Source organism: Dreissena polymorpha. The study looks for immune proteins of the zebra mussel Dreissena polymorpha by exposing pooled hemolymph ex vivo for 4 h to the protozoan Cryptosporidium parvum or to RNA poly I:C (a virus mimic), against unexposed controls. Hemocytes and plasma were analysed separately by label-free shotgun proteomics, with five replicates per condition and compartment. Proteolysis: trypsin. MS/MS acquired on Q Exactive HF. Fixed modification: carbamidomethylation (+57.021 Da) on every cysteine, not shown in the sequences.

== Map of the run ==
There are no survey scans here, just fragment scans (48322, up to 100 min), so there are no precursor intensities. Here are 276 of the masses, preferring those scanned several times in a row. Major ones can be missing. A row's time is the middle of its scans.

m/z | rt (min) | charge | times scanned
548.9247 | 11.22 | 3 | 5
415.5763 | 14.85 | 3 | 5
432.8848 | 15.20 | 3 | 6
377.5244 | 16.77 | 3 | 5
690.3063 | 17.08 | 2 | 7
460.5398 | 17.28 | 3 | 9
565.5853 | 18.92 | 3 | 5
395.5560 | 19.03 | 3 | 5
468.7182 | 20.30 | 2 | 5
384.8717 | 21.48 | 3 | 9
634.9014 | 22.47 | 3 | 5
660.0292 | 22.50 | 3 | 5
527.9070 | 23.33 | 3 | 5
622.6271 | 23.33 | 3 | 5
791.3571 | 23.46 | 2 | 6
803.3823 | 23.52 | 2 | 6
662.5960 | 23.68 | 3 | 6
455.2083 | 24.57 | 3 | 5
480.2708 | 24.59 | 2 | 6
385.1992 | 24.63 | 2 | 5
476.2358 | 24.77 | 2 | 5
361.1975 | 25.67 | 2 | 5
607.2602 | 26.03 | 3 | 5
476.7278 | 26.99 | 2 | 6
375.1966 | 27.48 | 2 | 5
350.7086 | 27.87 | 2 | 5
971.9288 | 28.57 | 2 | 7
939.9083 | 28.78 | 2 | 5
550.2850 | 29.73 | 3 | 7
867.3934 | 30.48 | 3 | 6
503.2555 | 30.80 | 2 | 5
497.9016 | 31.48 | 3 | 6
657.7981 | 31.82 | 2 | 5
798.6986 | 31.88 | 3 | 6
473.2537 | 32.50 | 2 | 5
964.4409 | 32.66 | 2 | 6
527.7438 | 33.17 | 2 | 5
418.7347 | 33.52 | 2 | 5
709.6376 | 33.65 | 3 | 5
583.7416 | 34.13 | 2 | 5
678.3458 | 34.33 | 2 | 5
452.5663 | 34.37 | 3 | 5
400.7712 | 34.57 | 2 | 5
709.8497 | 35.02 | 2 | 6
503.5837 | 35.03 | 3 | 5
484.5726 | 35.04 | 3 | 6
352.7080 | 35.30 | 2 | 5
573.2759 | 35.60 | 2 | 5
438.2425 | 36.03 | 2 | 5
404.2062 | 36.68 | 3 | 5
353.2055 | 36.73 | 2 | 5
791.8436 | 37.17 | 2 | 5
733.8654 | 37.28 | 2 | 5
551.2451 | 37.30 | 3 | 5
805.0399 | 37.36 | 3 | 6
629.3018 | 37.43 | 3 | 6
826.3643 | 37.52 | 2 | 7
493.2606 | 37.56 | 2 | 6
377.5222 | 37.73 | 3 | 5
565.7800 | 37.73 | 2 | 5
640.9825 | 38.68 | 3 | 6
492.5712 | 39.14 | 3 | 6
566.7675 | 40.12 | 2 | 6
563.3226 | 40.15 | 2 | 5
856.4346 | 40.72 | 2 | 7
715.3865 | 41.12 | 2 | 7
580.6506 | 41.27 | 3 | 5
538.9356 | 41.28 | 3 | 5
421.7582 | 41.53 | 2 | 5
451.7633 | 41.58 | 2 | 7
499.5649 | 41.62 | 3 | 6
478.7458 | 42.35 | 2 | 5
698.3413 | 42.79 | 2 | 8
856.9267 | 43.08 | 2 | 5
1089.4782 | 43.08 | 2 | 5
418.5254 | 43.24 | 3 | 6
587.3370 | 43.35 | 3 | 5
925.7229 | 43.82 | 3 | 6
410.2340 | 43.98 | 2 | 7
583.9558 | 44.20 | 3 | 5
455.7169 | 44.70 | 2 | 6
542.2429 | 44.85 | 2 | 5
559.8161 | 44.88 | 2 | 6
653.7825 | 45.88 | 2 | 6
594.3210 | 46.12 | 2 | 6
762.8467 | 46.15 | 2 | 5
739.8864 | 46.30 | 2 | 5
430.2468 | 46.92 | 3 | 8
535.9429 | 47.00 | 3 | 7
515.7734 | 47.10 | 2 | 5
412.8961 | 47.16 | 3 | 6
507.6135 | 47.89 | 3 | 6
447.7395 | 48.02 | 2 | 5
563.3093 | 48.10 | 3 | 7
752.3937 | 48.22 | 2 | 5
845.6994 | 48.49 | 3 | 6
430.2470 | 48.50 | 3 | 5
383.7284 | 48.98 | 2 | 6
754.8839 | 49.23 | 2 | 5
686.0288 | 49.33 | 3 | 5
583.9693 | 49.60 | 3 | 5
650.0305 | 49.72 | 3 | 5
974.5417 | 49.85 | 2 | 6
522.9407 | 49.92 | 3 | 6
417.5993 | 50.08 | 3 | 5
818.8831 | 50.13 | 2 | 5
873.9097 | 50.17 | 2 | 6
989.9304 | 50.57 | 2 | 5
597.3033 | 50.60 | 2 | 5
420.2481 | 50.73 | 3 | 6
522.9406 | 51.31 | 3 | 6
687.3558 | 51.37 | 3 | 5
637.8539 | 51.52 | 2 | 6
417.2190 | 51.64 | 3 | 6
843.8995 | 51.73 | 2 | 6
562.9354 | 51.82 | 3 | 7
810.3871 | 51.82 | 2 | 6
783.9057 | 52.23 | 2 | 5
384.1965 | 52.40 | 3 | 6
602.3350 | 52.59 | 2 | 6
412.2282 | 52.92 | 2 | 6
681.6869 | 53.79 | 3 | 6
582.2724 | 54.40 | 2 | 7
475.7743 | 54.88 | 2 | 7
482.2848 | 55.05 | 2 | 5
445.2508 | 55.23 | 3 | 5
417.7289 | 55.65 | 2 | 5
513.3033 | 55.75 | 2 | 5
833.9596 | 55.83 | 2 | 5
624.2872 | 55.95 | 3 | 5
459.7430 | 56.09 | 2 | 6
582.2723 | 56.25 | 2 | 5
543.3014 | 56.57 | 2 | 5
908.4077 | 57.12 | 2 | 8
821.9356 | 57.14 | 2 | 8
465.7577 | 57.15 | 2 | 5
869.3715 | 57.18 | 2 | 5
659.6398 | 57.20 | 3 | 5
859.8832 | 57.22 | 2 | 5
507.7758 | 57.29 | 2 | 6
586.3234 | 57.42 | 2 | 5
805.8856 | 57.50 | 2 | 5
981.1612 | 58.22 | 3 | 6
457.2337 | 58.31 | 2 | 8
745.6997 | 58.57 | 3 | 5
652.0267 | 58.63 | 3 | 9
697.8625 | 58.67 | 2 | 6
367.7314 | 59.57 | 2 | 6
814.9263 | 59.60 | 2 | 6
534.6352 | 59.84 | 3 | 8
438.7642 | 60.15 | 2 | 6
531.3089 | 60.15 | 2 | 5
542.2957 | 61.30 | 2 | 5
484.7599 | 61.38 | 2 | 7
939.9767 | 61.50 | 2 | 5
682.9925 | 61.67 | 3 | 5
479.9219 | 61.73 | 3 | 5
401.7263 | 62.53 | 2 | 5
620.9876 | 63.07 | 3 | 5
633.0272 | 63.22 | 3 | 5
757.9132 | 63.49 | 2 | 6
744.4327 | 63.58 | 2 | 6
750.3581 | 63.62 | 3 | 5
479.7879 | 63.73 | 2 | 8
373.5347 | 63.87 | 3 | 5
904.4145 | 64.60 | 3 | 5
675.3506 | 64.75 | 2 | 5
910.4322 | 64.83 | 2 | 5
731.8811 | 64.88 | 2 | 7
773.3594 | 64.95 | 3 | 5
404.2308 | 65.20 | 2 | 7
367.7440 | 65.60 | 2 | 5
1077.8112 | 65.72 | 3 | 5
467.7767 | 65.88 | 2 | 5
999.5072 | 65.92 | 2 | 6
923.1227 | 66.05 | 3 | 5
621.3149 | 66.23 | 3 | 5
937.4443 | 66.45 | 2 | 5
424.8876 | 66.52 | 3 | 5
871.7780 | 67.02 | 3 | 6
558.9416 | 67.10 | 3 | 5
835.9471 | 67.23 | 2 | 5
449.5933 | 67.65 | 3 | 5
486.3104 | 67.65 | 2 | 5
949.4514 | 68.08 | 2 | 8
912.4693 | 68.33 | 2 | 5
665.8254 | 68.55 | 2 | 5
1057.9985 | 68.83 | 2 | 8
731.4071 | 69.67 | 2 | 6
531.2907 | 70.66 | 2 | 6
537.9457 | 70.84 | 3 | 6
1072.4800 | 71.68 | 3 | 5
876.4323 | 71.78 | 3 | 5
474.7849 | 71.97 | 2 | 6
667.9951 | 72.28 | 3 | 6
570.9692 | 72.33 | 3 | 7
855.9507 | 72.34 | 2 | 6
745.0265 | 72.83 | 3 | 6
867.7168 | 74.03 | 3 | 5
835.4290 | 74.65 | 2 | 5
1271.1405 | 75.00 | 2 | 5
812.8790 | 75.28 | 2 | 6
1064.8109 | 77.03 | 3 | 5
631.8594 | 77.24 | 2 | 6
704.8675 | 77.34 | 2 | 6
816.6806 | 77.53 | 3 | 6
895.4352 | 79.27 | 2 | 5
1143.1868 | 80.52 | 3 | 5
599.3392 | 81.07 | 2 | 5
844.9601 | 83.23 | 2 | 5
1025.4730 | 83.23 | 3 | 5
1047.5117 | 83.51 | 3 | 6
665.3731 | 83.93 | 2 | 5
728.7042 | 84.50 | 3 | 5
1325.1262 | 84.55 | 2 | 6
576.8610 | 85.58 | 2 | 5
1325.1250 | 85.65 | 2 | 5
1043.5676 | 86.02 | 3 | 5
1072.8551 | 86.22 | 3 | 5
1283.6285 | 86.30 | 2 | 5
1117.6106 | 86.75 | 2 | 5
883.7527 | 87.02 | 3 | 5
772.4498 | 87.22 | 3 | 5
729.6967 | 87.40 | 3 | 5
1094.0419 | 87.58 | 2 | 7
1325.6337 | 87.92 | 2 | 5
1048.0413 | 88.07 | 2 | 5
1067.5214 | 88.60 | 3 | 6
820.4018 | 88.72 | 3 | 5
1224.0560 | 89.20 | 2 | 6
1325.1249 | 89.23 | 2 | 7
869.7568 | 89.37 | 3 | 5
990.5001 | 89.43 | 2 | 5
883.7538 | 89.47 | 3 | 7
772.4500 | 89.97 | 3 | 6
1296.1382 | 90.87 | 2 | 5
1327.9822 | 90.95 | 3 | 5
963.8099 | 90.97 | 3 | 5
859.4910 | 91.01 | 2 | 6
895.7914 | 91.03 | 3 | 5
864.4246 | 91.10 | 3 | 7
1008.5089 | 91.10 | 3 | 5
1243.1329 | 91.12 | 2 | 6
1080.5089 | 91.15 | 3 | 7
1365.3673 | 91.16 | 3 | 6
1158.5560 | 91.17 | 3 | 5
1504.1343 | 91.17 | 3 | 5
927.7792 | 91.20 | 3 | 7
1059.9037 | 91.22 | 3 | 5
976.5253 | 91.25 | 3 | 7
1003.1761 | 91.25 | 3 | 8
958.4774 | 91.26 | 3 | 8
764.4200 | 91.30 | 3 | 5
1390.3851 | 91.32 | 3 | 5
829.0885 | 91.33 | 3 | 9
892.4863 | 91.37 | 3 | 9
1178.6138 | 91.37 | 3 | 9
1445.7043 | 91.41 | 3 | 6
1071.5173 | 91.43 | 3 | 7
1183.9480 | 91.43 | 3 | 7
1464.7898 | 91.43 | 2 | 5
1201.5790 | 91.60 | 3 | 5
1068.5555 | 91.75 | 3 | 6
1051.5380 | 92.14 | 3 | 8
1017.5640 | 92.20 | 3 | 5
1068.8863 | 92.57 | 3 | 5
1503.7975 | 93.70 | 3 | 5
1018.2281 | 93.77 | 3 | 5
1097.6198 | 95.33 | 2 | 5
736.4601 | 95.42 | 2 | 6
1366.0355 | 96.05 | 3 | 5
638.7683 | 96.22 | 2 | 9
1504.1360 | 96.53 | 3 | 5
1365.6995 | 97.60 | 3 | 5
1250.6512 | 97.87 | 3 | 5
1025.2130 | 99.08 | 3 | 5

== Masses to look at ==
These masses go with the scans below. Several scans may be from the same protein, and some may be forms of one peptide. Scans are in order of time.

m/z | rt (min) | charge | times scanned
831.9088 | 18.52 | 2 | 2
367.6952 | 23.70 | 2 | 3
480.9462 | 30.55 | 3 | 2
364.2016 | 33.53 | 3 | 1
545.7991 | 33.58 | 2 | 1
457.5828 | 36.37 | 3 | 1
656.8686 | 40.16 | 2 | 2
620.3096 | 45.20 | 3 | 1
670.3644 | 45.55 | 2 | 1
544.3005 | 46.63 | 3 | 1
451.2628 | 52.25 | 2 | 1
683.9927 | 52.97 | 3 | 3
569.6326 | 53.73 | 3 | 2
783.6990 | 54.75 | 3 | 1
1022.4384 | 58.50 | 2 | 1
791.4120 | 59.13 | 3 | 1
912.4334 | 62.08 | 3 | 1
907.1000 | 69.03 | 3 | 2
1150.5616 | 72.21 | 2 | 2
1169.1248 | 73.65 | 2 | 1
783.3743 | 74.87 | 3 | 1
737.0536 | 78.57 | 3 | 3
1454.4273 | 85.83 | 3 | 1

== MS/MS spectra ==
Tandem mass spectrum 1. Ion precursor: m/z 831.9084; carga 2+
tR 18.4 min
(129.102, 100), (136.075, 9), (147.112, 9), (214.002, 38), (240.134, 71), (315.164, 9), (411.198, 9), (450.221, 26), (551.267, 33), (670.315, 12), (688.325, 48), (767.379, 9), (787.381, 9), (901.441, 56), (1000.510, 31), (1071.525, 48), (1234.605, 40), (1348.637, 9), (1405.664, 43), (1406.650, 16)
Putative peptide: EKGNYAVNVHTSSEK
Chance of being right: 0.99
Source protein: Filamin-A (DPMN_032751, A0A9D4RKE0)
Peak annotations: 147.112 -> y1, 450.221 -> y4, 551.267 -> y5, 688.325 -> y6, 787.381 -> y7, 901.441 -> y8, 1000.510 -> y9, 1071.525 -> y10, 1234.605 -> y11, 1348.637 -> y12, 1405.664 -> y13, 767.379 -> y14(2+), 315.164 -> b3, 129.102 -> y1-H2O, 670.315 -> y6-H2O, 240.134 -> b2-H2O, 411.198 -> b4-H2O, 136.075 -> imm Y

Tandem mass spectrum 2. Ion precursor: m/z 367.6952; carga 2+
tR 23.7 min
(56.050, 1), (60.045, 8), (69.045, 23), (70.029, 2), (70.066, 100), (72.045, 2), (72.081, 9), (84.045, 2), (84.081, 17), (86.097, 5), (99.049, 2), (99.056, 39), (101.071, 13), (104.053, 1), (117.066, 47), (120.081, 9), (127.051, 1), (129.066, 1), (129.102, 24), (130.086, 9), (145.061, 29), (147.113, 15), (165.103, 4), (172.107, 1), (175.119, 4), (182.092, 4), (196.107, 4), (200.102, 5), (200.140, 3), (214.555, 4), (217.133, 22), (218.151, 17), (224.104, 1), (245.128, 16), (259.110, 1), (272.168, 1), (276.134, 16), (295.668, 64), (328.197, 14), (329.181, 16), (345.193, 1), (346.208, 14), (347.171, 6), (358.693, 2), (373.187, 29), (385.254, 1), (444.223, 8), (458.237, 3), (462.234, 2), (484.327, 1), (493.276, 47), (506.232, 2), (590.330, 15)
Putative peptide: GSPFQAK
Chance of being right: 0.85
Source protein: Filamin-A (DPMN_032751, A0A9D4RKE0)
Peak annotations: 147.113 -> y1, 218.151 -> y2, 346.208 -> y3, 493.276 -> y4, 590.330 -> y5, 295.668 -> y5(2+), 145.061 -> b2, 129.102 -> y1-H2O, 130.086 -> y1-NH3, 200.140 -> y2-H2O, 328.197 -> y3-H2O, 329.181 -> y3-NH3, 127.051 -> b2-H2O, 224.104 -> b3-H2O, 117.066 -> a2, 358.693 -> prec-H2O(2+), 172.107 -> internal-QA-CO, 200.102 -> internal-QA, 217.133 -> internal-PF-CO, 245.128 -> internal-PF, 276.134 -> internal-FQ, 347.171 -> internal-FQA, 373.187 -> internal-PFQ, 444.223 -> internal-PFQA, 60.045 -> imm S, 70.066 -> imm P, 84.045 -> imm Q-NH3, 84.081 -> imm K-NH3, 101.071 -> imm Q, 120.081 -> imm F

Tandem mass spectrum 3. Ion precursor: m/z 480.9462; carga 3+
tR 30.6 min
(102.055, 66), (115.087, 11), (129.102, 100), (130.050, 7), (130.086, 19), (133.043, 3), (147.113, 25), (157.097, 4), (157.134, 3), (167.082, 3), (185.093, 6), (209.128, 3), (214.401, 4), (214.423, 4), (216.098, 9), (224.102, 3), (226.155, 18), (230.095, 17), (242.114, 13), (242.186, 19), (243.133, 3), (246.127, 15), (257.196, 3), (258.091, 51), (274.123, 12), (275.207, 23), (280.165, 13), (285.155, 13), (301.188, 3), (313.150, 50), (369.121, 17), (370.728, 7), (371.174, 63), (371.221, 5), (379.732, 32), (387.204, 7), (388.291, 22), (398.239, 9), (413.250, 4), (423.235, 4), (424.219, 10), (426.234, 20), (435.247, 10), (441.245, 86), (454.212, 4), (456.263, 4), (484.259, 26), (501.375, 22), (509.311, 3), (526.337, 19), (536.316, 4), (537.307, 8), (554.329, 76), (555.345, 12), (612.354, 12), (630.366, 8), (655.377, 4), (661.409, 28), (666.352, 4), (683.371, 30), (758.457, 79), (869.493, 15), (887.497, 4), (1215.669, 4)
Putative peptide: KPSGAIEPCILKK
Chance of being right: 0.99
Source protein: Filamin-A (DPMN_032751, A0A9D4RKE0)
Peak annotations: 147.113 -> y1, 275.207 -> y2, 388.291 -> y3, 501.375 -> y4, 661.409 -> y5, 758.457 -> y6, 379.732 -> y6(2+), 887.497 -> y7, 536.316 -> y9(2+), 1215.669 -> y11, 226.155 -> b2, 157.097 -> b3(2+), 441.245 -> b5, 554.329 -> b6, 683.371 -> b7, 129.102 -> y1-H2O, 130.086 -> y1-NH3, 257.196 -> y2-H2O, 371.221 -> y6-NH3(2+), 869.493 -> y7-H2O, 435.247 -> y7-H2O(2+), 209.128 -> b2-NH3, 423.235 -> b5-H2O, 424.219 -> b5-NH3, 537.307 -> b6-NH3, 413.250 -> a5, 526.337 -> a6, 655.377 -> a7, 167.082 -> internal-PS-H2O, 185.093 -> internal-PS, 216.098 -> internal-SGA, 224.102 -> internal-PSG-H2O, 230.095 -> internal-PC-CO, 242.114 -> internal-PSG, 242.186 -> internal-LK, 243.133 -> internal-IE, 246.127 -> internal-CI-CO, 258.091 -> internal-PC, 274.123 -> internal-CI, 313.150 -> internal-PSGA, 371.174 -> internal-PCI, 387.204 -> internal-CIL, 426.234 -> internal-PSGAI, 484.259 -> internal-PCIL, 612.354 -> internal-PCILK, 102.055 -> imm E, 133.043 -> imm C(cam)

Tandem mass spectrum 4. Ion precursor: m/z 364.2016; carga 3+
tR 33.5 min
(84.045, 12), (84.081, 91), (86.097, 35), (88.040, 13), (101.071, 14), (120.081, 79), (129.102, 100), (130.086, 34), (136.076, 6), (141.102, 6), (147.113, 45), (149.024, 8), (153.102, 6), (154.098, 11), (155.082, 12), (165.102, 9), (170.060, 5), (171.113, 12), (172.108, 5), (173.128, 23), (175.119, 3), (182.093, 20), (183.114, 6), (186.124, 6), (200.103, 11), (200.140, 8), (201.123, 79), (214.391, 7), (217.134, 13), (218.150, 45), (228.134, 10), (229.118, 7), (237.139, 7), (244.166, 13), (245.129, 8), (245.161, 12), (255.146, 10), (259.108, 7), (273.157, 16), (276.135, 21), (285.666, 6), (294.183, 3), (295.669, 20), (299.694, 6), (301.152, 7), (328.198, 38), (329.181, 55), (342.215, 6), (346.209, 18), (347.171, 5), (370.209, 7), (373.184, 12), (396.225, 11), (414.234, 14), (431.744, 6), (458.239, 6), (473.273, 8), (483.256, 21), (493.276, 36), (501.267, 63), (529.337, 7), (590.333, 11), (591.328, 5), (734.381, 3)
Compared with scan 2, the neutral mass is about 356.21 Da heavier. Shared peaks include scan 2's y1, y2, y3, y4, y5 and y5(2+). Moved by the same mass: scan 2's b2 to 501.267 (b5 here).
Putative peptide: DIKGSPFQAK
Chance of being right: 0.99
Source protein: Filamin-A (DPMN_032751, A0A9D4RKE0)
Peak annotations: 147.113 -> y1, 218.150 -> y2, 346.209 -> y3, 493.276 -> y4, 590.333 -> y5, 295.669 -> y5(2+), 734.381 -> y7, 431.744 -> y8(2+), 229.118 -> b2, 414.234 -> b4, 501.267 -> b5, 129.102 -> y1-H2O, 130.086 -> y1-NH3, 200.140 -> y2-H2O, 328.198 -> y3-H2O, 329.181 -> y3-NH3, 396.225 -> b4-H2O, 483.256 -> b5-H2O, 88.040 -> a1, 201.123 -> a2, 473.273 -> a5, 172.108 -> internal-QA-CO, 186.124 -> internal-KG, 200.103 -> internal-QA, 217.134 -> internal-PF-CO, 245.129 -> internal-PF, 255.146 -> internal-KGS-H2O, 273.157 -> internal-KGS, 276.135 -> internal-FQ, 347.171 -> internal-FQA, 370.209 -> internal-KGSP, 84.045 -> imm Q-NH3, 84.081 -> imm K-NH3, 86.097 -> imm L/I, 101.071 -> imm Q, 120.081 -> imm F

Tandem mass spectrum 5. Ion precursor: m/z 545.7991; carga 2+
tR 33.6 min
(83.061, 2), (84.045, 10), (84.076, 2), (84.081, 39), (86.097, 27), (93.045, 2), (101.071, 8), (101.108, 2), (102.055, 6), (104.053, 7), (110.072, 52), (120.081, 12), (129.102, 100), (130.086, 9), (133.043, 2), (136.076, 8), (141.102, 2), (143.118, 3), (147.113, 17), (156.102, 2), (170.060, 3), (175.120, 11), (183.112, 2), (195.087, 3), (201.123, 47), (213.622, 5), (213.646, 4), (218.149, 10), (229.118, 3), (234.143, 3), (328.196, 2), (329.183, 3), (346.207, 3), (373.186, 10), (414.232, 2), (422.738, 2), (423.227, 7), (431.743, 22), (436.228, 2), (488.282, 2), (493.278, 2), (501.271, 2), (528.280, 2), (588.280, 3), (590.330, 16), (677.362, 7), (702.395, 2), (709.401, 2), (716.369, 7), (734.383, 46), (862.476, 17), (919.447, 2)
Same neutral mass as scan 4, at another charge and at about the same time. Shared peaks include scan 4's b5, y1, y2, y3, y4, y5, y7 and y8(2+).
Putative peptide: DIKGSPFQAK
Chance of being right: 0.99
Source protein: Filamin-A (DPMN_032751, A0A9D4RKE0)
Peak annotations: 147.113 -> y1, 218.149 -> y2, 346.207 -> y3, 493.278 -> y4, 590.330 -> y5, 677.362 -> y6, 734.383 -> y7, 862.476 -> y8, 431.743 -> y8(2+), 488.282 -> y9(2+), 229.118 -> b2, 414.232 -> b4, 501.271 -> b5, 129.102 -> y1-H2O, 130.086 -> y1-NH3, 328.196 -> y3-H2O, 329.183 -> y3-NH3, 716.369 -> y7-H2O, 422.738 -> y8-H2O(2+), 423.227 -> y8-NH3(2+), 201.123 -> a2, 373.186 -> internal-PFQ, 84.045 -> imm Q-NH3, 84.081 -> imm K-NH3, 86.097 -> imm L/I, 101.071 -> imm Q, 101.108 -> imm K, 120.081 -> imm F

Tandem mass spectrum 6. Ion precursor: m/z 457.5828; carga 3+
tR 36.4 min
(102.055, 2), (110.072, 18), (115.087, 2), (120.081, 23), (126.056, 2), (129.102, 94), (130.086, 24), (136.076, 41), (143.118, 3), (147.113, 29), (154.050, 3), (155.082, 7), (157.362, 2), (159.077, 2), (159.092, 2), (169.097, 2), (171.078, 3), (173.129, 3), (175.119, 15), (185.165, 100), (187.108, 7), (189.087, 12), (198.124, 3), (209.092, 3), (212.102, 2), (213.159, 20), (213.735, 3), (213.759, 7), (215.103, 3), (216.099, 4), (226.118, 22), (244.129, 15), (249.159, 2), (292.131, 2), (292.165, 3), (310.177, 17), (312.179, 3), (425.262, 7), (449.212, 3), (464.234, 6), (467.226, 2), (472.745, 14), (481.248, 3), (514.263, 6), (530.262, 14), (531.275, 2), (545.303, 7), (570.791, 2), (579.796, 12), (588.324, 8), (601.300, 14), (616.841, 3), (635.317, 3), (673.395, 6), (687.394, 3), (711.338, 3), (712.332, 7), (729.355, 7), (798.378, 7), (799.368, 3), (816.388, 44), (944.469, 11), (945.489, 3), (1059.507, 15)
Putative peptide: unidentified

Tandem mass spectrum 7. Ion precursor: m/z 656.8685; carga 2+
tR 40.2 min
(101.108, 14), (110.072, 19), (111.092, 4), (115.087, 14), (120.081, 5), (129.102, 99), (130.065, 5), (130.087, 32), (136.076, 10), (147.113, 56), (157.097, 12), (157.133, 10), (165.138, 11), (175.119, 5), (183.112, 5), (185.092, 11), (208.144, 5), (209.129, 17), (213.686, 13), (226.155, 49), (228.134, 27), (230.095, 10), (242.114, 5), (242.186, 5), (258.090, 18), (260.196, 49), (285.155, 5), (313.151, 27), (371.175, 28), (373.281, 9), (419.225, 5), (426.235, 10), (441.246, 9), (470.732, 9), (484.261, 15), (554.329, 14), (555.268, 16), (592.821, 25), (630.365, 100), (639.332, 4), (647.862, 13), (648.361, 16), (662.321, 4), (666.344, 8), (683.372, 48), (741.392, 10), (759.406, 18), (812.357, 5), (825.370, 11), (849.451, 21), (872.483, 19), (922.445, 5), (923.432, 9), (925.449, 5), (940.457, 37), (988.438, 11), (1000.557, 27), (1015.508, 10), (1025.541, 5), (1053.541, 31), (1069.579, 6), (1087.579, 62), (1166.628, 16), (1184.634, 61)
Compared with scan 3, the neutral mass is about 128.09 Da lighter. The peaks in common include scan 3's b2, b5, b6, b7 and y1. Moved by the same mass: scan 3's y3 to 260.196 (y2 here), y4 to 373.281 (y3 here), y6 to 630.365 (y5 here), y7 to 759.406 (y6 here), y11 to 1087.579 (y10 here).
Putative peptide: KPSGAIEPCILK
Chance of being right: 0.99
Source protein: Filamin-A (DPMN_032751, A0A9D4RKE0)
Peak annotations: 147.113 -> y1, 260.196 -> y2, 373.281 -> y3, 630.365 -> y5, 759.406 -> y6, 872.483 -> y7, 1000.557 -> y9, 1087.579 -> y10, 1184.634 -> y11, 592.821 -> y11(2+), 226.155 -> b2, 441.246 -> b5, 554.329 -> b6, 683.372 -> b7, 940.457 -> b9, 470.732 -> b9(2+), 1053.541 -> b10, 1166.628 -> b11, 129.102 -> y1-H2O, 130.087 -> y1-NH3, 242.186 -> y2-H2O, 741.392 -> y6-H2O, 1069.579 -> y10-H2O, 208.144 -> b2-H2O, 209.129 -> b2-NH3, 666.344 -> b7-NH3, 922.445 -> b9-H2O, 923.432 -> b9-NH3, 101.108 -> a1, 1025.541 -> a10, 647.862 -> prec-H2O(2+), 648.361 -> prec-NH3(2+), 157.097 -> internal-PS-CO, 185.092 -> internal-PS, 230.095 -> internal-PC-CO, 242.114 -> internal-PSG, 258.090 -> internal-PC, 313.151 -> internal-PSGA, 371.175 -> internal-PCI, 426.235 -> internal-PSGAI, 484.261 -> internal-PCIL

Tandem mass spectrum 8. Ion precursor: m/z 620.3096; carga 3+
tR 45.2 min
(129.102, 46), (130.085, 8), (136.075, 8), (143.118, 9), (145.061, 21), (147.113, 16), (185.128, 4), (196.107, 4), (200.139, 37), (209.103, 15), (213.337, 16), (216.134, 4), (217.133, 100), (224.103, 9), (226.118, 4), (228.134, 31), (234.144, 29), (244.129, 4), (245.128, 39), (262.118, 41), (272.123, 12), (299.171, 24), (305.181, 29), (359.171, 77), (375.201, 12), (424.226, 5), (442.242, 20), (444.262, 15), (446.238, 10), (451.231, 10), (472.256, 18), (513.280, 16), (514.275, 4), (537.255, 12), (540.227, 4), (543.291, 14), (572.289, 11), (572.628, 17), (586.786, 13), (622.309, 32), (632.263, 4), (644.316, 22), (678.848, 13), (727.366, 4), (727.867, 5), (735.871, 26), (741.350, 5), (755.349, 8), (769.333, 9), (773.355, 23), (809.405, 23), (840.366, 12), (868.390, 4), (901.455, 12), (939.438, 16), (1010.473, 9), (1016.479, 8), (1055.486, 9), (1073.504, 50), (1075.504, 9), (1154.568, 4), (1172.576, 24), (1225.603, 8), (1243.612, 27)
Putative peptide: GSPFNIAVGDKEMAHASK
Chance of being right: 0.99
Source protein: Filamin-A (DPMN_032751, A0A9D4RKE0)
Peak annotations: 147.113 -> y1, 234.144 -> y2, 305.181 -> y3, 442.242 -> y4, 513.280 -> y5, 644.316 -> y6, 773.355 -> y7, 901.455 -> y8, 451.231 -> y8(2+), 1016.479 -> y9, 1073.504 -> y10, 537.255 -> y10(2+), 1172.576 -> y11, 586.786 -> y11(2+), 1243.612 -> y12, 622.309 -> y12(2+), 678.848 -> y13(2+), 735.871 -> y14(2+), 809.405 -> y15(2+), 572.289 -> y16(3+), 145.061 -> b2, 129.102 -> y1-H2O, 130.085 -> y1-NH3, 216.134 -> y2-H2O, 424.226 -> y4-H2O, 755.349 -> y7-H2O, 1055.486 -> y10-H2O, 1154.568 -> y11-H2O, 1225.603 -> y12-H2O, 727.366 -> y14-NH3(2+), 224.103 -> b3-H2O, 185.128 -> internal-IA, 200.139 -> internal-NI-CO, 209.103 -> internal-AH, 217.133 -> internal-PF-CO, 228.134 -> internal-NI, 244.129 -> internal-DK, 245.128 -> internal-PF, 262.118 -> internal-FN, 272.123 -> internal-VGD, 299.171 -> internal-NIA, 359.171 -> internal-PFN, 375.201 -> internal-FNI, 446.238 -> internal-FNIA, 472.256 -> internal-PFNI, 543.291 -> internal-PFNIA, 572.628 -> y16(3+)+i, 727.867 -> y14-NH3(2+)+i

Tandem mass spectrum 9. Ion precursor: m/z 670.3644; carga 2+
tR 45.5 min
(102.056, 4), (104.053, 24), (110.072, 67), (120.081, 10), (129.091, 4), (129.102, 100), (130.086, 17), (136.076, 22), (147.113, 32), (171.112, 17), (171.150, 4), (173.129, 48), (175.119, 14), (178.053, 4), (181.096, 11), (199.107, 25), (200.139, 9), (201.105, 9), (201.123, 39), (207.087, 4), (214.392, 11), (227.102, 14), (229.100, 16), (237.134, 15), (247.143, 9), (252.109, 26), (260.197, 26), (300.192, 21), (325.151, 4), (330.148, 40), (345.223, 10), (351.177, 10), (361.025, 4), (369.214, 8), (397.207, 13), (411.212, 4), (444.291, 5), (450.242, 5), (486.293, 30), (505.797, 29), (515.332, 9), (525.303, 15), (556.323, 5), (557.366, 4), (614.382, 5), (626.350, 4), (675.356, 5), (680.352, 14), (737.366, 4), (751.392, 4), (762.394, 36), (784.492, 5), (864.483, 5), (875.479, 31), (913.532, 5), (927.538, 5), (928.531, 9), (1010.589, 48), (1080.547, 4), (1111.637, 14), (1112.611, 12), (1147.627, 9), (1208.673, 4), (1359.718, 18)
Putative peptide: MPTPEGLKPEIK
Chance of being right: 0.90
Source protein: Filamin-A (DPMN_032751, A0A9D4RKE0)
Peak annotations: 147.113 -> y1, 260.197 -> y2, 486.293 -> y4, 614.382 -> y5, 784.492 -> y7, 913.532 -> y8, 1010.589 -> y9, 505.797 -> y9(2+), 1111.637 -> y10, 556.323 -> y10(2+), 229.100 -> b2, 330.148 -> b3, 1080.547 -> b10, 129.102 -> y1-H2O, 130.086 -> y1-NH3, 201.105 -> a2, 397.207 -> internal-PEGL, 525.303 -> internal-PEGLK, 102.056 -> imm E, 104.053 -> imm M
Probably mixed in: SIVVHNPDGSKLSCAVIGR (3+), giving 175.119 -> y1, 201.123 -> b2, 300.192 -> b3, 345.223 -> y3, 444.291 -> y4, 515.332 -> y5, 675.356 -> y6, 762.394 -> y7, 875.479 -> y8, 1147.627 -> y11

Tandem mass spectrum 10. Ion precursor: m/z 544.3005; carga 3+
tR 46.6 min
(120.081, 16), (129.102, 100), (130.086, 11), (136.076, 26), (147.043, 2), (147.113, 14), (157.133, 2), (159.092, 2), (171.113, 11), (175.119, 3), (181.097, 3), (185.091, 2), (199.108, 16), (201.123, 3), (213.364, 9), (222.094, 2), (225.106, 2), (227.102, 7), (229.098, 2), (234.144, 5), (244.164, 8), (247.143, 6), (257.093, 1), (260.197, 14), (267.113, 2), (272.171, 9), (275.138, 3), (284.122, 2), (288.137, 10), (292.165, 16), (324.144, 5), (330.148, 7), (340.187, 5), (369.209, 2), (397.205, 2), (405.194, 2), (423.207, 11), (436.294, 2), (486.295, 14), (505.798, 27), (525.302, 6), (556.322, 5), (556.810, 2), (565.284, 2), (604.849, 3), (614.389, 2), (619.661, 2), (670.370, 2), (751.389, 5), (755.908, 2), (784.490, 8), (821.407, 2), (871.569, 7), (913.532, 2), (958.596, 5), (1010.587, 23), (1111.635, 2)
Against scan 9, this peptide measures about 291.17 Da heavier. Shared peaks include scan 9's y4, y5, y7, y8, y9, y9(2+), y10 and y10(2+).
Putative peptide: YKMPTPEGLKPEIK
Chance of being right: 0.99
Source protein: Filamin-A (DPMN_032751, A0A9D4RKE0)
Peak annotations: 147.113 -> y1, 260.197 -> y2, 486.295 -> y4, 614.389 -> y5, 784.490 -> y7, 913.532 -> y8, 1010.587 -> y9, 505.798 -> y9(2+), 1111.635 -> y10, 556.322 -> y10(2+), 604.849 -> y11(2+), 670.370 -> y12(2+), 292.165 -> b2, 423.207 -> b3, 129.102 -> y1-H2O, 130.086 -> y1-NH3, 275.138 -> b2-NH3, 405.194 -> b3-H2O, 284.122 -> internal-PEG, 330.148 -> internal-MPT, 340.187 -> internal-PEI, 397.205 -> internal-PEGL, 525.302 -> internal-PEGLK, 136.076 -> imm Y

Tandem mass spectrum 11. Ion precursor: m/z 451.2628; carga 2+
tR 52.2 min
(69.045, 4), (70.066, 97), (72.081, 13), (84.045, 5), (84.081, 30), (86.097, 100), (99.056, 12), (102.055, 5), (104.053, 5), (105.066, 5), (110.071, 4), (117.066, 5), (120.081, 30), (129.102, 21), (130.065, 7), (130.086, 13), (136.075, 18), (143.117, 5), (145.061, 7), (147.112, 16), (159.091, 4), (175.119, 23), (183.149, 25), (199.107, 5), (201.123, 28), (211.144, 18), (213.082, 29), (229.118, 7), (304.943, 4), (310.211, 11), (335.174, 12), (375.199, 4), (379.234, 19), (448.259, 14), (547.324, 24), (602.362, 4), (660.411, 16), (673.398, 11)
Putative peptide: GSPLVIGMK
Chance of being right: 0.95
Source protein: glutamine--fructose-6-phosphate transaminase (isomerizing) (DPMN_029945, A0A9D4RHL1)
Peak annotations: 147.112 -> y1, 335.174 -> y3, 448.259 -> y4, 547.324 -> y5, 660.411 -> y6, 379.234 -> y7(2+), 145.061 -> b2, 129.102 -> y1-H2O, 130.086 -> y1-NH3, 117.066 -> a2, 183.149 -> internal-PL-CO, 211.144 -> internal-PL, 310.211 -> internal-PLV, 70.066 -> imm P, 72.081 -> imm V, 84.081 -> imm K-NH3, 86.097 -> imm L/I, 104.053 -> imm M

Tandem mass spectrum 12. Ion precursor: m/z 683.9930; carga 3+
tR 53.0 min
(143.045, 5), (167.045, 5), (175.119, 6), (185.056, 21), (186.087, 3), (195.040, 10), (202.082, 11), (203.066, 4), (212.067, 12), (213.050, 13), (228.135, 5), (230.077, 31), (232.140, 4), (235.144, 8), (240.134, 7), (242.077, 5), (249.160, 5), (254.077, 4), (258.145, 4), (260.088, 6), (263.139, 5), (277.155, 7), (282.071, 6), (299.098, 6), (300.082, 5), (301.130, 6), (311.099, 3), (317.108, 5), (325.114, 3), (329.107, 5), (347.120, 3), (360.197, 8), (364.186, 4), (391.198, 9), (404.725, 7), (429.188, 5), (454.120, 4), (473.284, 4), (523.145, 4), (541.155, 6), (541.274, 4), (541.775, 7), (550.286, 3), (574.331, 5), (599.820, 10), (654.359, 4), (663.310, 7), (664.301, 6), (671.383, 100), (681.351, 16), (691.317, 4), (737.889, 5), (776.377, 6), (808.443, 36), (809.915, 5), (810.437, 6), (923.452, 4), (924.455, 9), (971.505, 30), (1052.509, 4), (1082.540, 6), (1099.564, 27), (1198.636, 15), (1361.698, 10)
Putative peptide: DNSDGSIYVQYHPTIQGR
Chance of being right: 0.99
Source protein: Filamin-A (DPMN_032751, A0A9D4RKE0)
Peak annotations: 175.119 -> y1, 232.140 -> y2, 360.197 -> y3, 473.284 -> y4, 574.331 -> y5, 671.383 -> y6, 808.443 -> y7, 404.725 -> y7(2+), 971.505 -> y8, 1099.564 -> y9, 550.286 -> y9(2+), 1198.636 -> y10, 599.820 -> y10(2+), 1361.698 -> y11, 681.351 -> y11(2+), 737.889 -> y12(2+), 809.915 -> y14(2+), 230.077 -> b2, 317.108 -> b3, 654.359 -> y6-NH3, 1082.540 -> y9-NH3, 541.775 -> y9-NH3(2+), 212.067 -> b2-H2O, 213.050 -> b2-NH3, 299.098 -> b3-H2O, 300.082 -> b3-NH3, 202.082 -> a2, 185.056 -> internal-SD-H2O, 186.087 -> internal-QG, 203.066 -> internal-SD, 228.135 -> internal-VQ, 235.144 -> internal-YV-CO, 240.134 -> internal-GSI-H2O, 242.077 -> internal-SDG-H2O, 249.160 -> internal-IY-CO, 258.145 -> internal-GSI, 260.088 -> internal-SDG, 263.139 -> internal-YV, 277.155 -> internal-IY, 301.130 -> internal-YH, 347.120 -> internal-SDGS, 364.186 -> internal-SIY, 391.198 -> internal-YVQ, 429.188 -> internal-QYH

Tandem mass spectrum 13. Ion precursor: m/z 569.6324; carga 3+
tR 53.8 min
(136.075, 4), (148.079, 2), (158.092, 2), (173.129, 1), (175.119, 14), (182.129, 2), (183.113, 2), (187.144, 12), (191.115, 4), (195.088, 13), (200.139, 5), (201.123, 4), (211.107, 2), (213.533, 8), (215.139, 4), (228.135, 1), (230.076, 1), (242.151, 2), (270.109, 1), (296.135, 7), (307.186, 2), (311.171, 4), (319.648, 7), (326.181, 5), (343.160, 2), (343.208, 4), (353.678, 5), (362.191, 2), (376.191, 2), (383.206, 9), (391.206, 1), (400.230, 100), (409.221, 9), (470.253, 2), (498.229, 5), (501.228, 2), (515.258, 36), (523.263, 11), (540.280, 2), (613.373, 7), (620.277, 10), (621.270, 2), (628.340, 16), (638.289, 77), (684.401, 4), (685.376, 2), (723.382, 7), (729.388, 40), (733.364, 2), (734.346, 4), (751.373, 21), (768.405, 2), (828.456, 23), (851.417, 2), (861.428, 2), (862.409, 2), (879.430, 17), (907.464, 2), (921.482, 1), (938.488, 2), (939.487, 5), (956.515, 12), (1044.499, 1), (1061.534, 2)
Putative peptide: HGTLNDIQVTIDGPAR
Chance of being right: 0.99
Source protein: Filamin-A (DPMN_032751, A0A9D4RKE0)
Peak annotations: 175.119 -> y1, 343.208 -> y3, 400.230 -> y4, 515.258 -> y5, 628.340 -> y6, 729.388 -> y7, 828.456 -> y8, 956.515 -> y9, 195.088 -> b2, 296.135 -> b3, 409.221 -> b4, 523.263 -> b5, 638.289 -> b6, 319.648 -> b6(2+), 751.373 -> b7, 376.191 -> b7(2+), 879.430 -> b8, 540.280 -> b10(2+), 158.092 -> y1-NH3, 326.181 -> y3-NH3, 383.206 -> y4-NH3, 498.229 -> y5-NH3, 939.487 -> y9-NH3, 470.253 -> y9-NH3(2+), 391.206 -> b4-H2O, 620.277 -> b6-H2O, 733.364 -> b7-H2O, 734.346 -> b7-NH3, 861.428 -> b8-H2O, 862.409 -> b8-NH3, 1061.534 -> b10-H2O, 723.382 -> a7, 173.129 -> internal-VT-CO, 183.113 -> internal-VT-H2O, 187.144 -> internal-TL-CO, 200.139 -> internal-LN-CO, 201.123 -> internal-VT, 215.139 -> internal-TL, 228.135 -> internal-LN, 230.076 -> internal-ND, 242.151 -> internal-IQ, 270.109 -> internal-DGP, 343.160 -> internal-LND

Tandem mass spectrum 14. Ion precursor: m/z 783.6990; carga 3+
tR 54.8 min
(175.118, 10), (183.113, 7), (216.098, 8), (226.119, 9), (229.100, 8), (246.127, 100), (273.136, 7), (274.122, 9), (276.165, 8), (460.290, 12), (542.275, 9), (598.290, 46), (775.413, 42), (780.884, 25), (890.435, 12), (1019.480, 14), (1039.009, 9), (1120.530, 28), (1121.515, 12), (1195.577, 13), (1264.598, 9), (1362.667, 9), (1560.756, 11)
Putative peptide: CLNDATNPTNKTEDWEAITR
Chance of being right: 0.99
Source protein: ADP-ribosylation factor-binding protein GGA1 (DPMN_181574, A0A9D4DDT2)
Peak annotations: 175.118 -> y1, 276.165 -> y2, 460.290 -> y4, 775.413 -> y6, 890.435 -> y7, 1019.480 -> y8, 1120.530 -> y9, 1362.667 -> y11, 1560.756 -> y13, 780.884 -> y13(2+), 274.122 -> b2, 246.127 -> a2, 216.098 -> internal-TN

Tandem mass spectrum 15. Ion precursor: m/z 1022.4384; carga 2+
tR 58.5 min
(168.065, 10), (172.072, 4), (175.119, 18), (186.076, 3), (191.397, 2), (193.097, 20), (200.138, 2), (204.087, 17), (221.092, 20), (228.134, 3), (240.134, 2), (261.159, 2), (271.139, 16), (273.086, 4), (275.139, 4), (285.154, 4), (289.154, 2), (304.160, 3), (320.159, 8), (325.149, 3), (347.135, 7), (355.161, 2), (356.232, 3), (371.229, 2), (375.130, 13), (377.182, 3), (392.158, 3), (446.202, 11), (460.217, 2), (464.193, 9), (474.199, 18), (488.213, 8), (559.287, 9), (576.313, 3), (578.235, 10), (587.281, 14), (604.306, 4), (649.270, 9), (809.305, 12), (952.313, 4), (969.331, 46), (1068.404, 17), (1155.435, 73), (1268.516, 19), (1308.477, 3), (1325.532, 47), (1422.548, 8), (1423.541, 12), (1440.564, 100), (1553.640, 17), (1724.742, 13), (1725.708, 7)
Putative peptide: no confident match

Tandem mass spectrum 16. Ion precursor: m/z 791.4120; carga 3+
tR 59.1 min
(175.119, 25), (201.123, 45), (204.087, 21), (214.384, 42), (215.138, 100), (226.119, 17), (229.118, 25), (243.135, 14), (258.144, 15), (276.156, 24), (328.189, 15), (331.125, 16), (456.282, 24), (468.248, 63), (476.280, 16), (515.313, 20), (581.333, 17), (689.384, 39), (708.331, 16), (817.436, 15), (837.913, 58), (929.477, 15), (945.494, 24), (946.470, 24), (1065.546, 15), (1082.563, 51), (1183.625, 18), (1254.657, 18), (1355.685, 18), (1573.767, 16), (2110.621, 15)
Putative peptide: EIKDLVTSMTATHQQVNSLEK
Chance of being right: 0.99
Source protein: Uncharacterized protein (DPMN_188460, A0A9D4DSG4)
Peak annotations: 276.156 -> y2, 476.280 -> y4, 689.384 -> y6, 817.436 -> y7, 945.494 -> y8, 1082.563 -> y9, 1183.625 -> y10, 1254.657 -> y11, 1355.685 -> y12, 1573.767 -> y14, 837.913 -> y15(2+), 1065.546 -> y19(2+), 243.135 -> b2, 258.144 -> y2-H2O, 468.248 -> b4-H2O, 581.333 -> b5-H2O, 215.138 -> a2, 201.123 -> internal-VT, 229.118 -> internal-DL, 328.189 -> internal-DLV, 456.282 -> internal-KDLV

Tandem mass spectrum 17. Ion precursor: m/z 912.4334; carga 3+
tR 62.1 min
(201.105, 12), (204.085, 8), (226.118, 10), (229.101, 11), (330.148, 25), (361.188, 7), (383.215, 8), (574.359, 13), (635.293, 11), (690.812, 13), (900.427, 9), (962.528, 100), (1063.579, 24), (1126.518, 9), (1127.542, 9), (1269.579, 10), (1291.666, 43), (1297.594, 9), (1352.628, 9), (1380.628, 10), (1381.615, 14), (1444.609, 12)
Putative peptide: ENKGDRAEFSYM[+15.9949]PMTPGAYSINIK
Chance of being right: 0.90
Source protein: Filamin-A (DPMN_032751, A0A9D4RKE0)
Peak annotations: 574.359 -> y5, 962.528 -> y9, 1063.579 -> y10, 1291.666 -> y12, 900.427 -> b8, 1297.594 -> b11, 1444.609 -> b12, 1269.579 -> a11, 201.105 -> internal-PM-CO, 226.118 -> internal-PGA, 229.101 -> internal-PM, 330.148 -> internal-PMT

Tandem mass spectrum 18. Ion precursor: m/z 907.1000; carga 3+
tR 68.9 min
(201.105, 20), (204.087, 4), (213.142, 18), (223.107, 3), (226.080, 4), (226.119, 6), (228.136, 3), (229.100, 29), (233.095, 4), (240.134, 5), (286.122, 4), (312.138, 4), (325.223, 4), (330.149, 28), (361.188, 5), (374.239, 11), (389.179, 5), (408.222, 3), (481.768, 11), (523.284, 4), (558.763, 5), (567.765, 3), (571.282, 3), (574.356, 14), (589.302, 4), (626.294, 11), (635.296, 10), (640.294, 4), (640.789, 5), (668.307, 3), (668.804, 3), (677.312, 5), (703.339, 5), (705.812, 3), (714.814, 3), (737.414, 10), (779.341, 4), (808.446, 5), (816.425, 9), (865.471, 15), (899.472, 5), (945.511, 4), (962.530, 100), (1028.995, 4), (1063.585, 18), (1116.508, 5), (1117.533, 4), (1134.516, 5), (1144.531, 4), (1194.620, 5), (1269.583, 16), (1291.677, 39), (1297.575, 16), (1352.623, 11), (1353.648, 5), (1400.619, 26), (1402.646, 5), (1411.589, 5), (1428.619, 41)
Against scan 17, the neutral mass is about 16.00 Da lighter. Shared peaks include scan 17's b11, y5, y9, y10 and y12. Moved by the same mass: scan 17's b12 to 1428.619.
Putative peptide: ENKGDRAEFSYMPMTPGAYSINIK
Chance of being right: 0.90
Source protein: Filamin-A (DPMN_032751, A0A9D4RKE0)
Peak annotations: 374.239 -> y3, 574.356 -> y5, 737.414 -> y6, 808.446 -> y7, 865.471 -> y8, 962.530 -> y9, 481.768 -> y9(2+), 1063.585 -> y10, 1194.620 -> y11, 1291.677 -> y12, 1134.516 -> b10, 567.765 -> b10(2+), 1297.575 -> b11, 1428.619 -> b12, 714.814 -> b12(2+), 945.511 -> y9-NH3, 523.284 -> y10-H2O(2+), 589.302 -> y11-NH3(2+), 703.339 -> y13-NH3(2+), 226.080 -> b2-H2O, 1116.508 -> b10-H2O, 558.763 -> b10-H2O(2+), 640.294 -> b11-H2O(2+), 640.789 -> b11-NH3(2+), 1411.589 -> b12-NH3, 705.812 -> b12-H2O(2+), 1269.583 -> a11, 1400.619 -> a12, 201.105 -> internal-MP-CO, 226.119 -> internal-PGA, 228.136 -> internal-IN, 229.100 -> internal-MP, 233.095 -> internal-MT, 312.138 -> internal-PMT-H2O, 330.149 -> internal-PMT, 389.179 -> internal-PGAY

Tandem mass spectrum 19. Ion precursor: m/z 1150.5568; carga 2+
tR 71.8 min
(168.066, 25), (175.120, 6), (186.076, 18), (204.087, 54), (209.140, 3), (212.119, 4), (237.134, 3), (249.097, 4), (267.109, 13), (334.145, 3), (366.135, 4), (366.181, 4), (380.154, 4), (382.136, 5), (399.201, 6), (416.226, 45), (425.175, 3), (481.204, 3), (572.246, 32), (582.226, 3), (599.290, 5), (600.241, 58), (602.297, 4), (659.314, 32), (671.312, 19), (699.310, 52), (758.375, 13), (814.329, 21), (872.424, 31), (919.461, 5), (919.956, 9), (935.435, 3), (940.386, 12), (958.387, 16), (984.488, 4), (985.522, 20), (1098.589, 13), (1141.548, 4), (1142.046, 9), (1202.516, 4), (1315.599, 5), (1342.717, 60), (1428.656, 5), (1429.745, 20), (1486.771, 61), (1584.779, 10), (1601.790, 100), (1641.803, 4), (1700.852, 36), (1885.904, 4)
Putative peptide: FADEHVN[+0.9840]GSPFLLNVGGEPSGR
Chance of being right: 0.99
Source protein: Filamin-A (DPMN_032751, A0A9D4RKE0)
Peak annotations: 175.120 -> y1, 416.226 -> y4, 602.297 -> y6, 659.314 -> y7, 758.375 -> y8, 872.424 -> y9, 985.522 -> y10, 1098.589 -> y11, 1342.717 -> y13, 1429.745 -> y14, 1486.771 -> y15, 1601.790 -> y16, 1700.852 -> y17, 919.461 -> y18(2+), 334.145 -> b3, 600.241 -> b5, 699.310 -> b6, 814.329 -> b7, 958.387 -> b9, 1202.516 -> b11, 1315.599 -> b12, 1428.656 -> b13, 1641.803 -> b15, 399.201 -> y4-NH3, 1584.779 -> y16-NH3, 582.226 -> b5-H2O, 940.386 -> b9-H2O, 572.246 -> a5, 671.312 -> a6, 1141.548 -> prec-H2O(2+), 1142.046 -> prec-NH3(2+), 209.140 -> internal-HV-CO, 237.134 -> internal-HV, 249.097 -> internal-EH-H2O, 267.109 -> internal-EH, 382.136 -> internal-DEH, 481.204 -> internal-DEHV, 919.956 -> y18(2+)+i

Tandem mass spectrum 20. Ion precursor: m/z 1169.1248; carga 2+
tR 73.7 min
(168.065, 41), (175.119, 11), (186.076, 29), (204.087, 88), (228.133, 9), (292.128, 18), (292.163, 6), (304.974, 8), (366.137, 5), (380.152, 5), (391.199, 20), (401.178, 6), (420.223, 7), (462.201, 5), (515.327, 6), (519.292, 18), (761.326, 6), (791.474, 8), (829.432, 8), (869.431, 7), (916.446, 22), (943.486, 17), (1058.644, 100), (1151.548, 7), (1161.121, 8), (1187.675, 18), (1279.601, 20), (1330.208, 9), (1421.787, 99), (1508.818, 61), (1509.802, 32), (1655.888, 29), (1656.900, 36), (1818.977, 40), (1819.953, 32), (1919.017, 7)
Putative peptide: KYQVYFSPHEPGIYILNIR
Chance of being right: 0.99
Source protein: Filamin-A (DPMN_032751, A0A9D4RKE0)
Peak annotations: 175.119 -> y1, 515.327 -> y4, 791.474 -> y6, 1058.644 -> y9, 1187.675 -> y10, 1421.787 -> y12, 1508.818 -> y13, 1655.888 -> y14, 292.163 -> b2, 420.223 -> b3, 519.292 -> b4, 829.432 -> b6, 916.446 -> b7, 1279.601 -> b10, 228.133 -> internal-QV, 292.128 -> internal-YQ, 391.199 -> internal-YQV, 1656.900 -> y14+i

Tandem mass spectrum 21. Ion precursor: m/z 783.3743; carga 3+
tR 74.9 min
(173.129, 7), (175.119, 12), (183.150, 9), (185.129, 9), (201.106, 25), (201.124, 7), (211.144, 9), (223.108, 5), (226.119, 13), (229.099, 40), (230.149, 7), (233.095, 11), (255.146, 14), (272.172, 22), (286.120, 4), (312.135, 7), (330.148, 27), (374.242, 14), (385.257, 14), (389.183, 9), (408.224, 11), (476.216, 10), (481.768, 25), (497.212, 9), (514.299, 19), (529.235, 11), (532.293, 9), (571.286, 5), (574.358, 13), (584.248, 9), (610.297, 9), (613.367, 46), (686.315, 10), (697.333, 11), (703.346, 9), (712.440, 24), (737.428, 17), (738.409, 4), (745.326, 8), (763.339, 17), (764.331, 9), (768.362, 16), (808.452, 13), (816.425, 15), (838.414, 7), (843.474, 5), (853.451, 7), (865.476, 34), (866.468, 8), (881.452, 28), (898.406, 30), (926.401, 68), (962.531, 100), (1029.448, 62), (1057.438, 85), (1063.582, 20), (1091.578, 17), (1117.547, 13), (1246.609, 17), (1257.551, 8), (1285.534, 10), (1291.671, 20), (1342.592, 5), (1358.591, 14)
Compared with scan 18, the neutral mass is about 371.18 Da lighter. The peaks in common include scan 18's y5, y6, y7, y8, y9, y9(2+), y10 and y12. Moved by the same mass: scan 18's b10 to 763.339 (b7 here), b11 to 926.401 (b8 here), b12 to 1057.438 (b9 here).
Putative peptide: GDRAEFSYMPMTPGAYSINIK
Chance of being right: 0.99
Source protein: Filamin-A (DPMN_032751, A0A9D4RKE0)
Peak annotations: 374.242 -> y3, 574.358 -> y5, 737.428 -> y6, 808.452 -> y7, 865.476 -> y8, 962.531 -> y9, 481.768 -> y9(2+), 1063.582 -> y10, 532.293 -> y10(2+), 1291.671 -> y12, 529.235 -> b5, 763.339 -> b7, 926.401 -> b8, 1057.438 -> b9, 1285.534 -> b11, 703.346 -> y13-NH3(2+), 312.135 -> b3-NH3, 330.148 -> b6-NH3(2+), 745.326 -> b7-H2O, 898.406 -> a8, 1029.448 -> a9, 173.129 -> internal-SI-CO, 201.106 -> internal-MP-CO, 201.124 -> internal-SI, 226.119 -> internal-PGA, 229.099 -> internal-MP, 233.095 -> internal-MT, 389.183 -> internal-PGAY, 476.216 -> internal-PGAYS

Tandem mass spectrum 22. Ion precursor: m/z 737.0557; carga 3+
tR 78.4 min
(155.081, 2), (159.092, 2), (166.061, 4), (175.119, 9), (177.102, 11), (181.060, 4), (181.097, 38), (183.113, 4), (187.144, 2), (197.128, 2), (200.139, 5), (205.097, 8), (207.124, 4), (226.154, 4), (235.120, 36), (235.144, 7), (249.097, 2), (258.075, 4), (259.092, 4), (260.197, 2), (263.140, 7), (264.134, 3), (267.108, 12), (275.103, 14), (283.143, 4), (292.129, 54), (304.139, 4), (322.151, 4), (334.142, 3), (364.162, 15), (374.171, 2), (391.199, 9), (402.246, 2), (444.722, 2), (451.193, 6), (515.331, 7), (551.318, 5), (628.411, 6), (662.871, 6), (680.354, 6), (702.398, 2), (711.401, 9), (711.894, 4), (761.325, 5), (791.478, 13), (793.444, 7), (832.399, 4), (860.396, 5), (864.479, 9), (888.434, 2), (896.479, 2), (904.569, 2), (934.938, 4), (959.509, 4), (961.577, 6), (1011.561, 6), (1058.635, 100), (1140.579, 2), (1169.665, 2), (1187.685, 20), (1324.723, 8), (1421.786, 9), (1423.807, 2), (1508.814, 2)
Relative to scan 20, the neutral mass is about 128.09 Da lighter. Shared peaks include scan 20's y1, y4, y6, y9, y10, y12 and y13. Moved by the same mass: that scan's b3 to 292.129 (b2 here), b4 to 391.199 (b3 here).
Putative peptide: YQVYFSPHEPGIYILNIR
Chance of being right: 0.99
Source protein: Filamin-A (DPMN_032751, A0A9D4RKE0)
Peak annotations: 175.119 -> y1, 402.246 -> y3, 515.331 -> y4, 628.411 -> y5, 791.478 -> y6, 904.569 -> y7, 961.577 -> y8, 1058.635 -> y9, 1187.685 -> y10, 1324.723 -> y11, 662.871 -> y11(2+), 1421.786 -> y12, 711.401 -> y12(2+), 1508.814 -> y13, 959.509 -> y16(2+), 292.129 -> b2, 391.199 -> b3, 1169.665 -> y10-H2O, 702.398 -> y12-H2O(2+), 275.103 -> b2-NH3, 374.171 -> b3-NH3, 264.134 -> a2, 155.081 -> internal-PG, 207.124 -> internal-PH-CO, 235.120 -> internal-PH, 235.144 -> internal-VY-CO, 249.097 -> internal-HE-H2O, 263.140 -> internal-VY, 267.108 -> internal-HE, 304.139 -> internal-SPH-H2O, 322.151 -> internal-SPH, 364.162 -> internal-PHE, 451.193 -> internal-SPHE

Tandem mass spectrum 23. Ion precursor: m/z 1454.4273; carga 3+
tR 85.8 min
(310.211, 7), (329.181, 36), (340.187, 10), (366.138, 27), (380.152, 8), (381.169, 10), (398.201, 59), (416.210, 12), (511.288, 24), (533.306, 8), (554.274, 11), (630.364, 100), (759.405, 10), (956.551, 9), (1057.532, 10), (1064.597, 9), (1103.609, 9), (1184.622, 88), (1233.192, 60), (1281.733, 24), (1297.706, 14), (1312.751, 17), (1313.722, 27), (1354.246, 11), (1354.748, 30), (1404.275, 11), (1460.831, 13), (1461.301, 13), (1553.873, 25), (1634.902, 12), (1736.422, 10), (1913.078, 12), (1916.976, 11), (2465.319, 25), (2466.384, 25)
Putative peptide: SQISISNCSDYALNVLEPEIVDLTGSLKKPSGAIEPCILK isolated at M+2
Chance of being right: 0.55
Lower-ranked matches: SQISISNCSDYALN[+0.9840]VLEPEIVDLTGSLKKPSGAIEPCILK isolated at M+1, probability 0.35
Deamidation and a 13C precursor both add about 1 Da.
Source protein: Filamin-A (DPMN_032751, A0A9D4RKE0)
Peak annotations for the leading candidate: 533.306 -> y4, 630.364 -> y5, 759.405 -> y6, 1184.622 -> y11, 1312.751 -> y12, 956.551 -> y18(2+), 2465.319 -> y23, 1233.192 -> y23(2+), 1297.706 -> y24(2+), 1354.246 -> y25(2+), 1460.831 -> y27(2+), 329.181 -> b3, 416.210 -> b4, 398.201 -> b4-H2O, 511.288 -> b5-H2O, 340.187 -> internal-LEP, 1354.748 -> y25(2+)+i

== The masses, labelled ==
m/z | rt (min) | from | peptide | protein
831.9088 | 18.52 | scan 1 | EKGNYAVNVHTSSEK | Filamin-A (A0A9D4RKE0)
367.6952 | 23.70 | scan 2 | GSPFQAK | Filamin-A (A0A9D4RKE0)
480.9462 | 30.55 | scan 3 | KPSGAIEPCILKK | Filamin-A (A0A9D4RKE0)
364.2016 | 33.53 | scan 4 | DIKGSPFQAK | Filamin-A (A0A9D4RKE0)
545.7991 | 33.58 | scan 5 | DIKGSPFQAK | Filamin-A (A0A9D4RKE0)
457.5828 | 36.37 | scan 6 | unknown | -
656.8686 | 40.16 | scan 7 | KPSGAIEPCILK | Filamin-A (A0A9D4RKE0)
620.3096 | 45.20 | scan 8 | GSPFNIAVGDKEMAHASK | Filamin-A (A0A9D4RKE0)
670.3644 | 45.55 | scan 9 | MPTPEGLKPEIK | Filamin-A (A0A9D4RKE0)
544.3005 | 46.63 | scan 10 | YKMPTPEGLKPEIK | Filamin-A (A0A9D4RKE0)
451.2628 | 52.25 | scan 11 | GSPLVIGMK | glutamine--fructose-6-phosphate transaminase (isomerizing) (A0A9D4RHL1)
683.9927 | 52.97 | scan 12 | DNSDGSIYVQYHPTIQGR | Filamin-A (A0A9D4RKE0)
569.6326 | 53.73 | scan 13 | HGTLNDIQVTIDGPAR | Filamin-A (A0A9D4RKE0)
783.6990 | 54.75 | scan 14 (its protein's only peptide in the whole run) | CLNDATNPTNKTEDWEAITR | ADP-ribosylation factor-binding protein GGA1 (A0A9D4DDT2) (rests on one peptide)
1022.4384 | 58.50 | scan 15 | unknown | -
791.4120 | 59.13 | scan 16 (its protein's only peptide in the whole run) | EIKDLVTSMTATHQQVNSLEK | Uncharacterized protein (A0A9D4DSG4) (rests on one peptide)
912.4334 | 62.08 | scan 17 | ENKGDRAEFSYM[+15.9949]PMTPGAYSINIK | Filamin-A (A0A9D4RKE0)
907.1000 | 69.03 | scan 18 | ENKGDRAEFSYMPMTPGAYSINIK | Filamin-A (A0A9D4RKE0)
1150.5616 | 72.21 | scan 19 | FADEHVN[+0.9840]GSPFLLNVGGEPSGR | Filamin-A (A0A9D4RKE0)
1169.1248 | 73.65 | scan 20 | KYQVYFSPHEPGIYILNIR | Filamin-A (A0A9D4RKE0)
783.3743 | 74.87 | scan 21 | GDRAEFSYMPMTPGAYSINIK | Filamin-A (A0A9D4RKE0)
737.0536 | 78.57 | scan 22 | YQVYFSPHEPGIYILNIR | Filamin-A (A0A9D4RKE0)
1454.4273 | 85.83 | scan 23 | SQISISNCSDYALNVLEPEIVDLTGSLKKPSGAIEPCILK isolated at M+2 (uncertain) | Filamin-A (A0A9D4RKE0)

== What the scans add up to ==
- Scans 1, 2, 3, 4, 5, 7, 8, 9, 10, 12, 13, 17, 18, 19, 20, 21, 22 and 23: 16 peptides of Filamin-A (DPMN_032751, A0A9D4RKE0). These scans cover residues 16-47, 100-115, 121-144, 149-158, 167-207, 222-236, 240-257 and 308-348 of its 916 residues.